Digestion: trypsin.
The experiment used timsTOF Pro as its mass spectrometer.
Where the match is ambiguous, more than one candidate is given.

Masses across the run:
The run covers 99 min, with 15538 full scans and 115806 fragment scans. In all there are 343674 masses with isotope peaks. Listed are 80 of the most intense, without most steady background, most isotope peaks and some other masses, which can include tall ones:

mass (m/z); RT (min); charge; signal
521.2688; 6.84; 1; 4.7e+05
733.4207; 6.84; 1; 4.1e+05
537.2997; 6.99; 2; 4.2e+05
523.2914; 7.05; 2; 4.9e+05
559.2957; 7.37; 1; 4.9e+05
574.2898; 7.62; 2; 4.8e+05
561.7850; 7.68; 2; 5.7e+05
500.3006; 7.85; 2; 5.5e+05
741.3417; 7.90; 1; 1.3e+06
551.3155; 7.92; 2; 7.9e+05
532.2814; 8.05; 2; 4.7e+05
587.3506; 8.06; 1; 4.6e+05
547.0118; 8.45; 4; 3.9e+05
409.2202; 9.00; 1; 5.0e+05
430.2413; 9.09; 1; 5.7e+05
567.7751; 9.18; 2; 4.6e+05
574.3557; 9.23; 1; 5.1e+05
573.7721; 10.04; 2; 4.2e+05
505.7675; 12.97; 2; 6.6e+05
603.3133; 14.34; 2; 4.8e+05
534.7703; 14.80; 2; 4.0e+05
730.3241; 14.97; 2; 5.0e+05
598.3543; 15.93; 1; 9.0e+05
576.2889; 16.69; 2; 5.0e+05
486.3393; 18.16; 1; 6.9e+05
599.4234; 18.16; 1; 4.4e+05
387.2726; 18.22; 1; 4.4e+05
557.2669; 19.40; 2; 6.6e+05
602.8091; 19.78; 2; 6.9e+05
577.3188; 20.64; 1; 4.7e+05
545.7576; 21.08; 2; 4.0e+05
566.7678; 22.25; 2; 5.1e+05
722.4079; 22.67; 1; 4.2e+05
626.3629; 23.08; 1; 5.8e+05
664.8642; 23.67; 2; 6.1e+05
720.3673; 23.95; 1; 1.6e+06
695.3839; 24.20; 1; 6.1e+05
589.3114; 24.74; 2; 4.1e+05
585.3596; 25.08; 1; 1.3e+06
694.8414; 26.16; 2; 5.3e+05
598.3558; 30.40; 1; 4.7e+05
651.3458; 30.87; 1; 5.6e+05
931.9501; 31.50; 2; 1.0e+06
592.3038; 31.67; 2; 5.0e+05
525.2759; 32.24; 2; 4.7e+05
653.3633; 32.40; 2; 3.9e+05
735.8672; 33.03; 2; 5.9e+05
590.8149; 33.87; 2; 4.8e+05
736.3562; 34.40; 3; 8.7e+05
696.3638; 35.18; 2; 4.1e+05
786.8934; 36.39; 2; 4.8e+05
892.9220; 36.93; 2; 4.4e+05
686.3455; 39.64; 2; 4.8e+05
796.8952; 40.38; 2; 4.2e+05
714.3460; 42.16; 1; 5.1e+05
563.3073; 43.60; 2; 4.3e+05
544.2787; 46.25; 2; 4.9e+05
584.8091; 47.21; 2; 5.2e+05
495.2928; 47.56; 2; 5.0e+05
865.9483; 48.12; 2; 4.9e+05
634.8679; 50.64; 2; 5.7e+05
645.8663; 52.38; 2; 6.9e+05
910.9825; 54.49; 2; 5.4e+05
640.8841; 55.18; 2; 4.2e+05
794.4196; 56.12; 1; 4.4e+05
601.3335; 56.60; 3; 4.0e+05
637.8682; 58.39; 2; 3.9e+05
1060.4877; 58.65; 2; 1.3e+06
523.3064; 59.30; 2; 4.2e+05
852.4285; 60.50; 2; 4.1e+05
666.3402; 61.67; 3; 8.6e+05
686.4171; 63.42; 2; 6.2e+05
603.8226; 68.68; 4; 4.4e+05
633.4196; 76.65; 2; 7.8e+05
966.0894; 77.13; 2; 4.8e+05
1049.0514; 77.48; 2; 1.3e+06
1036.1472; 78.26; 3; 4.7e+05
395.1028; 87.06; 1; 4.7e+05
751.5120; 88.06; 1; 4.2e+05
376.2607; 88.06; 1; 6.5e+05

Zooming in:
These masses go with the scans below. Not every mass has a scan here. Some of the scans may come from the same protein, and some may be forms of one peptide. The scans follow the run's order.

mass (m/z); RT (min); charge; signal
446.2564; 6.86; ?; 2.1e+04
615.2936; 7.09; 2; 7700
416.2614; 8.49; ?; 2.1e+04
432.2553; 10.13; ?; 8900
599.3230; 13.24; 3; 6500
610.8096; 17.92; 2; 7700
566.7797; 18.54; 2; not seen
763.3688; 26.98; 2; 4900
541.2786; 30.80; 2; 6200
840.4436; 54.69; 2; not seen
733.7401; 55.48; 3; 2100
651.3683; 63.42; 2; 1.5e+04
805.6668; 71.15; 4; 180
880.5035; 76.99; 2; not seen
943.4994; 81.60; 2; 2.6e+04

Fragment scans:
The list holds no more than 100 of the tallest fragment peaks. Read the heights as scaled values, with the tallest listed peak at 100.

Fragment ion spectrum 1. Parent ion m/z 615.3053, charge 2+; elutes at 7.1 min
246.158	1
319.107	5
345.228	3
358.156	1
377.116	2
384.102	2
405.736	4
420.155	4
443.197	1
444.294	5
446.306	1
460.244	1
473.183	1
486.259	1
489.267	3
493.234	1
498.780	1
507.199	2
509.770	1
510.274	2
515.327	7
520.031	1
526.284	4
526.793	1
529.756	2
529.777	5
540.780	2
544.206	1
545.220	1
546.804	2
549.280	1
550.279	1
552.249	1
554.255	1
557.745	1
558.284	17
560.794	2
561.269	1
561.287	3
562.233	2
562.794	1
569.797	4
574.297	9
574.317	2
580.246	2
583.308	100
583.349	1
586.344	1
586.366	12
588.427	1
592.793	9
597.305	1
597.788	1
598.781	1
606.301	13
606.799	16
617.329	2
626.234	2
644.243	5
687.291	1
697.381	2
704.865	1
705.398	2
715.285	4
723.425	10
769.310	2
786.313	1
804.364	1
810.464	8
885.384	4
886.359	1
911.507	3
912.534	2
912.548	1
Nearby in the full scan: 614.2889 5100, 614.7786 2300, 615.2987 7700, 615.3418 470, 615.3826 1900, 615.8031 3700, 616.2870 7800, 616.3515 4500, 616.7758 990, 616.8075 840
Call: [+57.0215]-GGM[+15.9949]TSHAAVVAR
Reliability: fairly high, 85%
Next best: anything else (very low, 15%)
Peak annotations:
y2 246.158
b3 319.107
y3 345.228
y8^2+ 405.736
b4 420.155
b9^2+ 443.197
y4 444.294
internal-M[+15.9949]TSH 473.183
y5 515.327
y11-CH4SO^2+ 526.284
y10^2+ 529.777
y11-H2O^2+ 549.280
y11^2+ 558.284
b6-CH4SO 580.246
p-CH4SO^2+ 583.308
y6 586.366
p-H2O^2+ 606.301
p-NH3^2+ 606.799
b6-H2O 626.234
b6 644.243
a7 687.291
b7 715.285
y7 723.425
b8 786.313
y8 810.464
b9 885.384
y9 911.507

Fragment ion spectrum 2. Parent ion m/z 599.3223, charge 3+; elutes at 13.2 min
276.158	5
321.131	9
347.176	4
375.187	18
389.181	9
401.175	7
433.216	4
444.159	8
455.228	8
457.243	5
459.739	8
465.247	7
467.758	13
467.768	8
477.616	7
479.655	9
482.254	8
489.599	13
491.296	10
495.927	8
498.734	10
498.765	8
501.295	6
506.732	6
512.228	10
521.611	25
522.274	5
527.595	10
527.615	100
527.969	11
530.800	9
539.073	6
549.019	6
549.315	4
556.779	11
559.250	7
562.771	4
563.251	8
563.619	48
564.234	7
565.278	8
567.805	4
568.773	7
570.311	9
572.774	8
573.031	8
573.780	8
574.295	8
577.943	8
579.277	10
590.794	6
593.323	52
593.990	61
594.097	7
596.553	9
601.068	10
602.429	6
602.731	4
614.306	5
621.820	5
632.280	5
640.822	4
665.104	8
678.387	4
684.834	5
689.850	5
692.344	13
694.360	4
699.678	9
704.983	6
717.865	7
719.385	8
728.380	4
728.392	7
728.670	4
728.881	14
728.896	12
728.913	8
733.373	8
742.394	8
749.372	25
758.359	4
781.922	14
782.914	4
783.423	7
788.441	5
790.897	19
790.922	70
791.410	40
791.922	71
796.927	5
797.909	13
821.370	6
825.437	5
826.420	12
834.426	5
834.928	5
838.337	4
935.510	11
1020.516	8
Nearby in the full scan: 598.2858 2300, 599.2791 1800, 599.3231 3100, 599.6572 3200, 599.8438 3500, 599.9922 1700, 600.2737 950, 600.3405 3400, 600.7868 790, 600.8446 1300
Call: SKPHVNIGTIGHVDHGK
Reliability: high, 99%
Peak annotations:
y7^2+ 375.187
b4-NH3 433.216
b9^2+ 467.758
y9^2+ 482.254
y15^3+ 527.615
b5 549.315
y16^3+ 570.311
p-H2O^3+ 593.323
y6 692.344
b14-H2O^2+ 719.385
b14^2+ 728.392
b14^2+ isotope 728.896
y14-H2O^2+ 733.373
y14^2+ 742.394
y7 749.372
y15-H2O^2+ 781.922
y15^2+ 790.922
b15^2+ 796.927
b16^2+ 825.437
y10 1020.516

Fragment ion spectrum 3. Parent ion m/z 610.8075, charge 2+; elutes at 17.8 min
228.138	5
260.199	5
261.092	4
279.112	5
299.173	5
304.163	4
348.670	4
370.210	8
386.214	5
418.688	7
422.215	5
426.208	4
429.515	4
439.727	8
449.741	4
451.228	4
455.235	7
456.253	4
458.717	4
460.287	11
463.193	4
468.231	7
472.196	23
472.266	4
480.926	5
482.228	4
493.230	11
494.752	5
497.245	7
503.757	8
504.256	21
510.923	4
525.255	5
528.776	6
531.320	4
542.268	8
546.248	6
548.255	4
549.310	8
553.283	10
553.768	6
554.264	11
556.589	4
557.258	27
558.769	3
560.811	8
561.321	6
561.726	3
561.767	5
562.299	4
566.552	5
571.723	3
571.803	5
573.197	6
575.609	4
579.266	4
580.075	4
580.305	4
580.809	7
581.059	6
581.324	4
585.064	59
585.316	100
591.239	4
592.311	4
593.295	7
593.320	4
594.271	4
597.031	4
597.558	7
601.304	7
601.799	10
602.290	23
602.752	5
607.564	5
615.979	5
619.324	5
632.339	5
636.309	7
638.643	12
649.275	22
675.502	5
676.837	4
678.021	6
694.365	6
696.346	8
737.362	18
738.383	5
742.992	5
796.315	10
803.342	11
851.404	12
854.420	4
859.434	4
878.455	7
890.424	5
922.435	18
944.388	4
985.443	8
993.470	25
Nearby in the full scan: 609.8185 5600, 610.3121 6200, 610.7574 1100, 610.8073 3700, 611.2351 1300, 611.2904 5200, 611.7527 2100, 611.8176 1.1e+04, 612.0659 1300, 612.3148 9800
Call: INAANTGQFER
Reliability: high, 99%
Peak annotations:
b2 228.138
b3 299.173
y2 304.163
b4 370.210
y7^2+ 426.208
y3 451.228
y9^2+ 497.245
y10^2+ 554.264
p-H2O^2+ 601.799
p-NH3^2+ 602.290
y5 636.309
y6 737.362
y7 851.404
y8 922.435
y9 993.470

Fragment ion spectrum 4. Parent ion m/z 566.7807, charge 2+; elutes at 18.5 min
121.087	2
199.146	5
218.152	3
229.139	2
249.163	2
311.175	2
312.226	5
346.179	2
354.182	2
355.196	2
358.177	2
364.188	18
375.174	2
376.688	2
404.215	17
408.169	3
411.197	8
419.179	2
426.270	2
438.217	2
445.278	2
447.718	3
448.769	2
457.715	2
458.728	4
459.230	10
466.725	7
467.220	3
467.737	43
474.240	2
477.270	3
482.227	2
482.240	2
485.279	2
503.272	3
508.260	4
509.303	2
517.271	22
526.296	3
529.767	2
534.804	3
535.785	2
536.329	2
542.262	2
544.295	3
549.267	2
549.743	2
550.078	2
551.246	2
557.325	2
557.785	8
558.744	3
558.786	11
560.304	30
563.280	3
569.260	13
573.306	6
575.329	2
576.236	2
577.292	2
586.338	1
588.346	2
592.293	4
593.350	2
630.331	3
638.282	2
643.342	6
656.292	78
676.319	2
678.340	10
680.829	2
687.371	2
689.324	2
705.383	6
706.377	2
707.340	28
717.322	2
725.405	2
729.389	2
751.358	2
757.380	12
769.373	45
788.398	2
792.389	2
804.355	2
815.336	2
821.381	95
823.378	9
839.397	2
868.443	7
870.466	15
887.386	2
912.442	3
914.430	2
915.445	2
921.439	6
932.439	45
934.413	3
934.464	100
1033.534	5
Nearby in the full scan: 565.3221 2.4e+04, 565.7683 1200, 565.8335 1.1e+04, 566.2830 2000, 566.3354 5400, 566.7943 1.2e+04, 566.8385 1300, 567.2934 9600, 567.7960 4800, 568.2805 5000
Call: SIYLSSTM[+15.9949]SK
Reliability: high, 99%
Peak annotations:
b3-H2O 346.179
b3 364.188
y8-H2O^2+ 457.715
y8^2+ 466.725
b4 477.270
y4 482.227
y5-H2O 551.246
y5 569.260
y6-CH4SO 592.293
y6-H2O 638.282
y6 656.292
y7-H2O 751.358
y7 769.373
y8-CH4SO 868.443
y8-H2O 914.430
y8 932.439

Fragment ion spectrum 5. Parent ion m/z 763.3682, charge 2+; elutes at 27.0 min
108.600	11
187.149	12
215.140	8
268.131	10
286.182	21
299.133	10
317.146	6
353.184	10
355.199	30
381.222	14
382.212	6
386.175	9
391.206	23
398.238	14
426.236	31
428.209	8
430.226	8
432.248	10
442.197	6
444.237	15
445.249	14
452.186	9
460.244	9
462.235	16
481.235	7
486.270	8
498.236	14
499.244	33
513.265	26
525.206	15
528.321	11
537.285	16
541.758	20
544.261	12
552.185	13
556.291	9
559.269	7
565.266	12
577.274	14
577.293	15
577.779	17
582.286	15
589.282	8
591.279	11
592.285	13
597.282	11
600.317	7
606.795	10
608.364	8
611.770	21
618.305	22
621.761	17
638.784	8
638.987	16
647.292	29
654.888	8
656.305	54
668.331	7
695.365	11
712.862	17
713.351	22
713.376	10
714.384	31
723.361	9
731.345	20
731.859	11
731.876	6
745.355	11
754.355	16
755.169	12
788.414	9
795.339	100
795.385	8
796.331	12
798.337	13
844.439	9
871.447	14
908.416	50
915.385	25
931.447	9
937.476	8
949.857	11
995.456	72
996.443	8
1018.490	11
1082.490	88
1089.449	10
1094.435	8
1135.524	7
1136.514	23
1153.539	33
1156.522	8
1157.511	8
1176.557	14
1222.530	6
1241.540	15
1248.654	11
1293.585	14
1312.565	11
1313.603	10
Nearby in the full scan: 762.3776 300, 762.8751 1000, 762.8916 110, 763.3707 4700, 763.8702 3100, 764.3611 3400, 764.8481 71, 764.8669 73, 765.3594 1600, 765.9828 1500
Call: none found

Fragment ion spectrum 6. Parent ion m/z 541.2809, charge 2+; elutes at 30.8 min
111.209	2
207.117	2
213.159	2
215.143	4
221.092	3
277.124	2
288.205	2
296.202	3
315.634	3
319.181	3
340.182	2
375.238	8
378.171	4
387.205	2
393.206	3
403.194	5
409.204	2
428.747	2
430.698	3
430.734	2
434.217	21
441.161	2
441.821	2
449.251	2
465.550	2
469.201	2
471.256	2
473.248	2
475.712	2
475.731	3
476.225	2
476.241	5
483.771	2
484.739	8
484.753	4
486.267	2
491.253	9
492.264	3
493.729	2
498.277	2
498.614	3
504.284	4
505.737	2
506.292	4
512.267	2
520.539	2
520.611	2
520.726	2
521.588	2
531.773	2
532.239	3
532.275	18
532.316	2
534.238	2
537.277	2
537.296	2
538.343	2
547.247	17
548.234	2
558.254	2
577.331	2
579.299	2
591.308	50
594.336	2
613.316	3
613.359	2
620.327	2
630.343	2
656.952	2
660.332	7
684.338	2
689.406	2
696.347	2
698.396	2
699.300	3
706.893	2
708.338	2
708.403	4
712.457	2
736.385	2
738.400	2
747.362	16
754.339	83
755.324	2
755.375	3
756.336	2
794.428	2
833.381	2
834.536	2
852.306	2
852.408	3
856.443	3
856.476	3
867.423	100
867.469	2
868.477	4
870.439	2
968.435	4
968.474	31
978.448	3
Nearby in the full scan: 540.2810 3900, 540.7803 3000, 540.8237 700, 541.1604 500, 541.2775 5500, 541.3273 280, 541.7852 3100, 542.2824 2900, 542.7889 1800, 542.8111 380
Call: LTLM[+31.9898]SESLR
Reliability: fairly high, 90%
Peak annotations:
b2 215.143
internal-LM[+31.9898] 277.124
y2 288.205
y3 375.238
internal-TLM[+31.9898] 378.171
y7^2+ 434.217
b4-H2O 473.248
y8-H2O^2+ 475.731
y8-NH3^2+ 476.225
y8^2+ 484.739
y4-H2O 486.267
b4 491.253
y4 504.284
p-H2O^2+ 532.275
y5 591.308
y6 754.339
y7 867.423
y8 968.474

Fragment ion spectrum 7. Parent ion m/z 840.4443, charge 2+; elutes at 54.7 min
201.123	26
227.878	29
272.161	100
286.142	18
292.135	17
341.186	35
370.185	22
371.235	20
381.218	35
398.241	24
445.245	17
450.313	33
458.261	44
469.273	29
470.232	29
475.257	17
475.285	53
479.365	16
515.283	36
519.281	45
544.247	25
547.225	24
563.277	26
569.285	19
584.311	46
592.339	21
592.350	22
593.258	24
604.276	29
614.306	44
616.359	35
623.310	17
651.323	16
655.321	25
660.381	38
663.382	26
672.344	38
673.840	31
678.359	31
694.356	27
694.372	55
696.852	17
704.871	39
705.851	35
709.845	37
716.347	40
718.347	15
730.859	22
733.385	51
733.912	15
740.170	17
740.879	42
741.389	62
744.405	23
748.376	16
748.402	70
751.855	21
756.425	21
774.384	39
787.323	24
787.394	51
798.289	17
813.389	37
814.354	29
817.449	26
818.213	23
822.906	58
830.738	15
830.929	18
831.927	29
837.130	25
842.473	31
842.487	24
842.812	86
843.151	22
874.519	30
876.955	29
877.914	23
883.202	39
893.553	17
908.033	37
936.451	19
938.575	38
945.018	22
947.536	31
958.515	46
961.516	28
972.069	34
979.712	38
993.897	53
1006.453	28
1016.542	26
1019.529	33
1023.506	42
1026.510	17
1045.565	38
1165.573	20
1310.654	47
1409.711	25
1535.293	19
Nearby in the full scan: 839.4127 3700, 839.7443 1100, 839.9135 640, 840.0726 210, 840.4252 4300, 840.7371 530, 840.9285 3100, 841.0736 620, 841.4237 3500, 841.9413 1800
Call: unassigned

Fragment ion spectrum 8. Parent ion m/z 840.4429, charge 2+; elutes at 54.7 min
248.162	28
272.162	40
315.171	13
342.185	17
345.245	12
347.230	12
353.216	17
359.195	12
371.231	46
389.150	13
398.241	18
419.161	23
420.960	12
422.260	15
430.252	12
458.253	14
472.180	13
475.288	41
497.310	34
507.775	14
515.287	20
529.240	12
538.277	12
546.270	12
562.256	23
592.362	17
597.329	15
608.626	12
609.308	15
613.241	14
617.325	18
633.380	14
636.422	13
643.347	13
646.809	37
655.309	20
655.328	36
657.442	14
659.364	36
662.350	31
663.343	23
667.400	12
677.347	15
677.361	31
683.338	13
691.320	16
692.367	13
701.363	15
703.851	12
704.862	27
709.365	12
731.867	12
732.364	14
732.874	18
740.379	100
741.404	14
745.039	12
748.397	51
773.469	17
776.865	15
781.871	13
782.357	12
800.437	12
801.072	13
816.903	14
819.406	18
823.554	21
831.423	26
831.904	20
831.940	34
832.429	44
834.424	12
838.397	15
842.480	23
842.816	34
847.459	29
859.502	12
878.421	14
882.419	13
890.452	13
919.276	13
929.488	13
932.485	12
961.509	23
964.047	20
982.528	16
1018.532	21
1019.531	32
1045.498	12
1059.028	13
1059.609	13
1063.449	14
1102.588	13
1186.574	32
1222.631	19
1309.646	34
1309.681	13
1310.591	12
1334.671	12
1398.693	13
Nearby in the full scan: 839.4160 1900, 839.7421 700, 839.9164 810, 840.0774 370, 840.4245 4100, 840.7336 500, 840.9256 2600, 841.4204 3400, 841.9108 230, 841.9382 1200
Call: TVAVSGFGNVAW[+15.9949]GAVTK
Reliability: medium, 75%
Next best: anything else (very low, 25%)
Peak annotations:
y2 248.162
b3 272.162
y3 347.230
b4-H2O 353.216
b4 371.231
b5 458.253
y5 475.288
b6 515.287
y13-NH3^2+ 646.809
y13^2+ 655.328
y6-H2O 659.364
b7 662.350
y6 677.361
b8-H2O 701.363
y14^2+ 704.862
y15-NH3^2+ 731.867
y15-NH3^2+ isotope 732.364
y15^2+ 740.379
y7 748.397
p-H2O^2+ 831.423
p-NH3^2+ 831.940
y8 847.459
b10 932.485
y9 961.509
y10 1018.532
y12 1222.631
y13 1309.646

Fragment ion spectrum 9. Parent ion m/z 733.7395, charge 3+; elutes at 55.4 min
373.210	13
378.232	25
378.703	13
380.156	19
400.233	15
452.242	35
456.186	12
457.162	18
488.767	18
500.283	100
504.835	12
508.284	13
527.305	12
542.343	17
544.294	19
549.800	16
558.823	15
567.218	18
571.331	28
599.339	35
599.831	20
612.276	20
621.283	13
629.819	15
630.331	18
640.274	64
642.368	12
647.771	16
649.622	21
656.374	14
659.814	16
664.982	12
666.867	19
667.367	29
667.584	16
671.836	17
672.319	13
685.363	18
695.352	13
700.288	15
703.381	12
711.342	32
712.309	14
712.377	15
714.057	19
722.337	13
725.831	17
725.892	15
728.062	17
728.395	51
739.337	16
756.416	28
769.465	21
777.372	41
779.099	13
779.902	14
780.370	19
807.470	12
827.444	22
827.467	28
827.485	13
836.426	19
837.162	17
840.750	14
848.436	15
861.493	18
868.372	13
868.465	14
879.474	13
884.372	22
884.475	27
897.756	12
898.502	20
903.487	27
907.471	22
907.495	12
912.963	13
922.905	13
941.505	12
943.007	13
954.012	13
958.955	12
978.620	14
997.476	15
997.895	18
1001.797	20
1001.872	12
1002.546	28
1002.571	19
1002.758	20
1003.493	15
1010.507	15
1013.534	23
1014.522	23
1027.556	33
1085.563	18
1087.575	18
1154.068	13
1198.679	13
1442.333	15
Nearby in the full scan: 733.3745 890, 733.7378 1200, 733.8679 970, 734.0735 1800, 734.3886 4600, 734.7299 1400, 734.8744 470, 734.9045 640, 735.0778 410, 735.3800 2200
Call: [+27.9949]-KGPIFANFVLADEINRAPAK
Reliability: very low, 15%
Next best: K[+27.9949]GPIFANFVLADEINRAPAK (very low, 10%); anything else (medium, 75%)
Same sequence; the site is what is uncertain.
Peak annotations (first sequence):
b7^2+ 378.703
b8^2+ 452.242
y5 542.343
b10-NH3^2+ 549.800
b5 571.331
y11^2+ 599.339
b6 642.368
y6 656.374
p-NH3^3+ 728.062
b7 756.416
y7 769.465
y16-H2O^2+ 879.474
y8 898.502
b8 903.487
b16^2+ 907.495
b17^2+ 943.007
b9 1002.546
y9 1013.534

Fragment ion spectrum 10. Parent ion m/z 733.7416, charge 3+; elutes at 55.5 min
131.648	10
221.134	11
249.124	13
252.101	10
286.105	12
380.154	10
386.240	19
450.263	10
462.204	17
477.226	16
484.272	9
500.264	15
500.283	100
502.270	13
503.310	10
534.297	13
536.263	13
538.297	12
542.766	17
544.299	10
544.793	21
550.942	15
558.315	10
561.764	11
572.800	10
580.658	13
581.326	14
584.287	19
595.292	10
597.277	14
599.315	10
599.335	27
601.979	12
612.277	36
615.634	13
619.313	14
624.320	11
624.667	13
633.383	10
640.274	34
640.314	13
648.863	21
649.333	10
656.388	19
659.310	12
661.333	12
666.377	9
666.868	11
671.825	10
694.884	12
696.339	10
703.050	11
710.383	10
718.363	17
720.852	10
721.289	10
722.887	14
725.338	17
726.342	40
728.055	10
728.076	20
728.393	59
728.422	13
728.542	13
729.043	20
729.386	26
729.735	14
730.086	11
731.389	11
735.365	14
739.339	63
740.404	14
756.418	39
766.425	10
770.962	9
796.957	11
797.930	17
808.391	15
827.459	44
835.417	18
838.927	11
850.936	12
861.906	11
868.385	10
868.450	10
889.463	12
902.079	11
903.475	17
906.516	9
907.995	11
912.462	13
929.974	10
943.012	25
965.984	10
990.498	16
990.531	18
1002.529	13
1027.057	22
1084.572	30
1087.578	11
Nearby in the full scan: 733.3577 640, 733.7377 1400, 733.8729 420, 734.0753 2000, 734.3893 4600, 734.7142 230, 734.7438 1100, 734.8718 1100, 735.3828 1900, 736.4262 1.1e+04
Call: not identified

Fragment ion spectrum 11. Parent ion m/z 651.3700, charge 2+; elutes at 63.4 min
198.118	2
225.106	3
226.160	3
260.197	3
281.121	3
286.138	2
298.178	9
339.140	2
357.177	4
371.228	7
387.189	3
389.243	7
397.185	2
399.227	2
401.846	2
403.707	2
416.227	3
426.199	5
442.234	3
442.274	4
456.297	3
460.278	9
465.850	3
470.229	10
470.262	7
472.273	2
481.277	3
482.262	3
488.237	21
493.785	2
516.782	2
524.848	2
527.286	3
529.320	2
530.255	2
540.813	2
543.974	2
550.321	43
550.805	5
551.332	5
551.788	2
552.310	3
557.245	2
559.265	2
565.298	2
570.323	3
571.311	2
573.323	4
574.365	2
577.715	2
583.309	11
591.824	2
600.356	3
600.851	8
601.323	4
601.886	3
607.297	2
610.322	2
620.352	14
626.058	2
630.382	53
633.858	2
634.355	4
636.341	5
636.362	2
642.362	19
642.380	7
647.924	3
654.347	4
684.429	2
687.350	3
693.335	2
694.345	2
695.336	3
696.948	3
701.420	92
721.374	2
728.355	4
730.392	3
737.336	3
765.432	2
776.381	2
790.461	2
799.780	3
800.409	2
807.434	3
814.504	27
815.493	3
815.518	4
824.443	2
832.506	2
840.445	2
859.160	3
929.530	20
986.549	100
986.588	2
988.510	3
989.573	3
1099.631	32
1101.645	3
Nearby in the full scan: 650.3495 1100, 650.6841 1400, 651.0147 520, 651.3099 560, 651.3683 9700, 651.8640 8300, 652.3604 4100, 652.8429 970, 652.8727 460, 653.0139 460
Call: TTLGDIDALAALK
Reliability: medium, 65%
Next best: TTLGDIADLAALK (very low, 30%)
The order of two neighbouring residues is in doubt.
Peak annotations (first sequence):
y2 260.197
internal-LGD 286.138
b3-H2O 298.178
internal-TLGD 387.189
internal-LGDI 399.227
b5-H2O 470.229
b5 488.237
y10^2+ 493.785
y11^2+ 550.321
a6 573.323
b6-H2O 583.309
y12^2+ 600.851
b6 601.323
p-H2O^2+ 642.362
y7 701.420
y8 814.504
y9 929.530
y10 986.549
y11 1099.631

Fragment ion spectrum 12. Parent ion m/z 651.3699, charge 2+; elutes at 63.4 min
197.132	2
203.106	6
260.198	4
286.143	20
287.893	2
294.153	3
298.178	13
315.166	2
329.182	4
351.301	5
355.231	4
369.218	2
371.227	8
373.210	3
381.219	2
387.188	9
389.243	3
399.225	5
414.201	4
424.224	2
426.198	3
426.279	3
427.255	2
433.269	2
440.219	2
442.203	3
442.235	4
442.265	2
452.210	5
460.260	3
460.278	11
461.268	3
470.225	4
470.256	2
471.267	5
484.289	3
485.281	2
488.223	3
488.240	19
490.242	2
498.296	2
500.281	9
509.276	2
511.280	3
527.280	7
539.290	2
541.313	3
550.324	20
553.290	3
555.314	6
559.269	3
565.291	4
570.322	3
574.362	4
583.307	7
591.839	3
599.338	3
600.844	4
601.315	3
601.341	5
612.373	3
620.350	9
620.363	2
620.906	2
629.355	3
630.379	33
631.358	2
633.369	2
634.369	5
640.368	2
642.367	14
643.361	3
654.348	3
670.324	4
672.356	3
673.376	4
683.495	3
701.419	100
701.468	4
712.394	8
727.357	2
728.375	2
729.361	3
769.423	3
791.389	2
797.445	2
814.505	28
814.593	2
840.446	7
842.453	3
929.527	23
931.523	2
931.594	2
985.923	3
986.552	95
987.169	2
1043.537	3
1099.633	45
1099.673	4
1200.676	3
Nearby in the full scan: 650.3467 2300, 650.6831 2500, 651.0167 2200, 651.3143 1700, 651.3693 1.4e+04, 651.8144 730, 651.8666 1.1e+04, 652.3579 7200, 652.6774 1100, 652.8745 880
Call: TTLGDIADLAALK
Reliability: medium, 65%
Next best: TTLGDIDALAALK (very low, 10%); anything else (very low, 25%)
The order of two neighbouring residues is in doubt.
Peak annotations (first sequence):
b2 203.106
y2 260.198
b3-H2O 298.178
b4 373.210
internal-TLGD 387.188
internal-LGDI 399.225
b5-H2O 470.225
b5 488.240
y11-H2O^2+ 541.313
y11^2+ 550.324
b6-H2O 583.307
y12-H2O^2+ 591.839
y12^2+ 600.844
b6 601.315
y12^2+ isotope 601.341
y6-H2O 612.373
y6 630.379
p-H2O^2+ 642.367
b7-H2O 654.348
b7 672.356
y7 701.419
y8 814.505
y9 929.527
y10 986.552
y11 1099.633
y12 1200.676

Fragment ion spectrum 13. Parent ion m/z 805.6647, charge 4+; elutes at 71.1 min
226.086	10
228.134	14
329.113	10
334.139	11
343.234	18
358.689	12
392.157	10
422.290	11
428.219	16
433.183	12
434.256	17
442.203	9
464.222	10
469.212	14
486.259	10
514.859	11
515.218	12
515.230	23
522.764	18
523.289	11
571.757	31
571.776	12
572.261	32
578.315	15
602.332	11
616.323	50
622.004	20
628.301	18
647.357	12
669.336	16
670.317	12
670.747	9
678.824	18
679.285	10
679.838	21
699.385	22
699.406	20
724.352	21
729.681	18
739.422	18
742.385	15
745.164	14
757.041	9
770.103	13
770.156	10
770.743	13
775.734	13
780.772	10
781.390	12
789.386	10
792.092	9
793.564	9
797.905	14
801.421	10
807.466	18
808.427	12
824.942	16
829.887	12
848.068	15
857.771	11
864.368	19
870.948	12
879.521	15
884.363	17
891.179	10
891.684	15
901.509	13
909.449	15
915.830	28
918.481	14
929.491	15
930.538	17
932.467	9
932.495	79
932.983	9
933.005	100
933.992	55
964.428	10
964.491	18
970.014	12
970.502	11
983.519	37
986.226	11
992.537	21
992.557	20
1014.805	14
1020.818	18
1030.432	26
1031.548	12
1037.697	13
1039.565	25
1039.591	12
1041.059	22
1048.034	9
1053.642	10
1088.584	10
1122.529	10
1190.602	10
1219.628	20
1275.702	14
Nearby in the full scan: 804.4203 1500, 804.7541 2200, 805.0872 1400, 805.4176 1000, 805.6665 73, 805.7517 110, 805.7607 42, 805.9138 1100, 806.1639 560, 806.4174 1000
Call: M[+15.9949]NQYETVFILTPVLSDVQM[+15.9949]KEAVEKFK
Reliability: low, 60%
Next best: anything else (low, 40%)
Peak annotations:
y16^3+ 622.004
p-NH3^4+ 801.421
b7-H2O 864.368
y16^2+ 932.495
y18^2+ 1039.565

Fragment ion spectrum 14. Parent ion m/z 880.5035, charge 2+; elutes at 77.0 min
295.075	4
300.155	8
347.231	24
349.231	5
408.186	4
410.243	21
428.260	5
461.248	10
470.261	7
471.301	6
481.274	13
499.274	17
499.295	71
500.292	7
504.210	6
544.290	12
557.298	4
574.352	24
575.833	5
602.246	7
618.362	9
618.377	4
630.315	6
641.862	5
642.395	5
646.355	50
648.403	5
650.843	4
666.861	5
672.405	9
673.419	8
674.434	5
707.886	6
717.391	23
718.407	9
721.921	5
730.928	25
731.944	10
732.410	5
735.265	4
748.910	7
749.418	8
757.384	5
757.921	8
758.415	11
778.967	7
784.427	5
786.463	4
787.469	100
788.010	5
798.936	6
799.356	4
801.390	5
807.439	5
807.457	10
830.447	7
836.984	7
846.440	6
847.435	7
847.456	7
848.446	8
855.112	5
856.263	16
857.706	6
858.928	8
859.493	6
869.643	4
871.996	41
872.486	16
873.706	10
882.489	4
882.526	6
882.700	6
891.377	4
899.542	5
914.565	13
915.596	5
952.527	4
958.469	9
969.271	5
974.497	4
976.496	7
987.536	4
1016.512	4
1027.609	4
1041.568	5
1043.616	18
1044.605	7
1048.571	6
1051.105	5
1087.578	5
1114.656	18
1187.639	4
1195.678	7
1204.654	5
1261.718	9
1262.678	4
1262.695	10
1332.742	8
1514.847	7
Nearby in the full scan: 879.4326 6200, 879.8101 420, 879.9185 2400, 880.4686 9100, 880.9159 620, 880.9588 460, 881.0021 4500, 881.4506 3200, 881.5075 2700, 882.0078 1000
Call: ADLKAFAEQLVNLTVK
Reliability: high, 99%
Peak annotations:
b3 300.155
y3 347.231
b4-H2O 410.243
internal-EQLV 470.261
b5-H2O 481.274
b5 499.295
b10^2+ 544.290
y5 574.352
a6 618.362
b6 646.355
b12^2+ 650.843
y6 673.419
b7 717.391
y13-H2O^2+ 721.921
y13^2+ 730.928
b14-H2O^2+ 748.910
b14-H2O^2+ isotope 749.418
b14^2+ 757.921
y14-NH3^2+ 778.967
y14^2+ 787.469
b15-NH3^2+ 798.936
b15^2+ 807.457
b8 846.440
b8 isotope 847.435
p-NH3^2+ 871.996
y8 914.565
b9 974.497
y9 1043.616
b10 1087.578
y10 1114.656
y11 1261.718
y12 1332.742
b14 1514.847

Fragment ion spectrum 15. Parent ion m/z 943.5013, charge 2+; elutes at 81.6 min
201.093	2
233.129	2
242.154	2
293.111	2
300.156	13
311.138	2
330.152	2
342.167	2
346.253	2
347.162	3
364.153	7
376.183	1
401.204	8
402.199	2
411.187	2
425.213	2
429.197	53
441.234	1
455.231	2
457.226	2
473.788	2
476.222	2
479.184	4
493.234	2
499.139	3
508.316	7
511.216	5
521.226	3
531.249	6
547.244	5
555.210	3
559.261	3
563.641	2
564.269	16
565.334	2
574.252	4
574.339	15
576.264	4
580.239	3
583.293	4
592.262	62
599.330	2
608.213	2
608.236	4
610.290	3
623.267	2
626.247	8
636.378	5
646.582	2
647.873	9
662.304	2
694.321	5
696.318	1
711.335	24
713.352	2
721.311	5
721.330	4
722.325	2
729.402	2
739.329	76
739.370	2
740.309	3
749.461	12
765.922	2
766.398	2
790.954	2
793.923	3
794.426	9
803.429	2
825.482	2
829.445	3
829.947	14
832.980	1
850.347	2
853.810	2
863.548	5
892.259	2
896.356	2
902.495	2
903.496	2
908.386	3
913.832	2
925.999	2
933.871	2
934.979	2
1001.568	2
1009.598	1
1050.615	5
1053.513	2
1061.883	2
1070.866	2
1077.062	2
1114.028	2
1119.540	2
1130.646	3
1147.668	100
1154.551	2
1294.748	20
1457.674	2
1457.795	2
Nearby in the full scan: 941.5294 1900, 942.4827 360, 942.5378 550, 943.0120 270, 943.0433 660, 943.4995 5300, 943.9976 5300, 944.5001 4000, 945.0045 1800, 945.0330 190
Call: DLAQ[+0.9840]YFPSTILQYVVK
Reliability: high, 99%
Peak annotations:
internal-Q[+0.9840]Y 293.111
b3 300.156
internal-YF 311.138
internal-AQ[+0.9840]Y 364.153
a4 401.204
b4-H2O 411.187
b4 429.197
y8-NH3^2+ 473.788
y4 508.316
internal-AQ[+0.9840]YF 511.216
a5 564.269
y10-H2O^2+ 565.334
b5-H2O 574.252
y10^2+ 574.339
b5 592.262
y5 636.378
y11^2+ 647.873
a6 711.335
b6-H2O 721.311
y12^2+ 729.402
b6 739.329
y6 749.461
y13^2+ 793.923
y14^2+ 829.445
p-NH3^2+ 934.979
y9 1050.615
b10-H2O 1119.540
y10-NH3 1130.646
y10 1147.668
y11 1294.748
y12 1457.795

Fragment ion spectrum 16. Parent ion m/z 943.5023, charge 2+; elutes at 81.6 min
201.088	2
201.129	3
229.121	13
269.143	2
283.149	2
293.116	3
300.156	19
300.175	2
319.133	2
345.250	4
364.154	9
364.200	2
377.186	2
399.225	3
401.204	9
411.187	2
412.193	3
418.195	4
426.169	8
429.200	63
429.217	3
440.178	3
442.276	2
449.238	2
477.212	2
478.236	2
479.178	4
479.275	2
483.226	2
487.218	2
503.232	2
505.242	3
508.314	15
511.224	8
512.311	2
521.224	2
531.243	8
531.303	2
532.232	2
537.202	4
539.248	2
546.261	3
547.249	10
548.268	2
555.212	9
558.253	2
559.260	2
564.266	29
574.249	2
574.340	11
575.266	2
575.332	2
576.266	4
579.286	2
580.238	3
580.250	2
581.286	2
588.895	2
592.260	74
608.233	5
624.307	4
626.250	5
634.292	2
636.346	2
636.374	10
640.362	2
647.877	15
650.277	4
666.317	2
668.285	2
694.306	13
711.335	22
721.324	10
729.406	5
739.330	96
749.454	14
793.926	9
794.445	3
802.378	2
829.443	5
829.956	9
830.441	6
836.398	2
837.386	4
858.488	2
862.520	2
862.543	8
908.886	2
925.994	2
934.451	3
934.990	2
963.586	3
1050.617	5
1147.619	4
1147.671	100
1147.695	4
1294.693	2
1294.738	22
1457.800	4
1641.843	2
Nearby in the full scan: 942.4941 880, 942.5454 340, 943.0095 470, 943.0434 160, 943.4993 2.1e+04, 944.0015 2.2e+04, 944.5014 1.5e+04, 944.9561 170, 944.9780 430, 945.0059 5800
Same precursor as scan 15 and at about the same time. The peaks in common include scan 15's y10, y10^2+, y11, y11^2+, y12, y12^2+, y13^2+ and y14^2+.
Call: DLAQ[+0.9840]YFPSTILQYVVK
Reliability: high, 99%
Peak annotations:
internal-AQ[+0.9840] 201.088
b2 229.121
internal-Q[+0.9840]Y 293.116
b3 300.156
y3 345.250
internal-AQ[+0.9840]Y 364.154
internal-PSTI 399.225
a4 401.204
b4-H2O 411.187
b4 429.200
y4 508.314
internal-PSTIL 512.311
a5 564.266
b5-H2O 574.249
y10^2+ 574.340
b5 592.260
y5 636.374
internal-PSTILQ 640.362
y11^2+ 647.877
a6 711.335
b6-H2O 721.324
y12^2+ 729.406
b6 739.330
y6 749.454
y13^2+ 793.926
y14^2+ 829.443
y7 862.543
p-NH3^2+ 934.990
y8 963.586
y9 1050.617
y10 1147.671
y11 1294.738
y12 1457.800

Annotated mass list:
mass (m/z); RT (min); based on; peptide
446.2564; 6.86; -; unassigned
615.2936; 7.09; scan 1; [+57.0215]-GGM[+15.9949]TSHAAVVAR
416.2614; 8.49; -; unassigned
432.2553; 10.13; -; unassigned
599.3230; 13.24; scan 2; SKPHVNIGTIGHVDHGK
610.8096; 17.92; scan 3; INAANTGQFER
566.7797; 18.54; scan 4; SIYLSSTM[+15.9949]SK
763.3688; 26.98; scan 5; unassigned
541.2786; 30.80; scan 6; LTLM[+31.9898]SESLR
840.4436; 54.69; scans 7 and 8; TVAVSGFGNVAW[+15.9949]GAVTK (uncertain)
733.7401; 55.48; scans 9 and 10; [+27.9949]-KGPIFANFVLADEINRAPAK (only a guess)
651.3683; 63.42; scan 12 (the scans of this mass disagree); TTLGDIADLAALK (uncertain)
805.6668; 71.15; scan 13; M[+15.9949]NQYETVFILTPVLSDVQM[+15.9949]KEAVEKFK (uncertain)
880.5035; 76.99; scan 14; ADLKAFAEQLVNLTVK
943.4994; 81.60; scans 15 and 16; DLAQ[+0.9840]YFPSTILQYVVK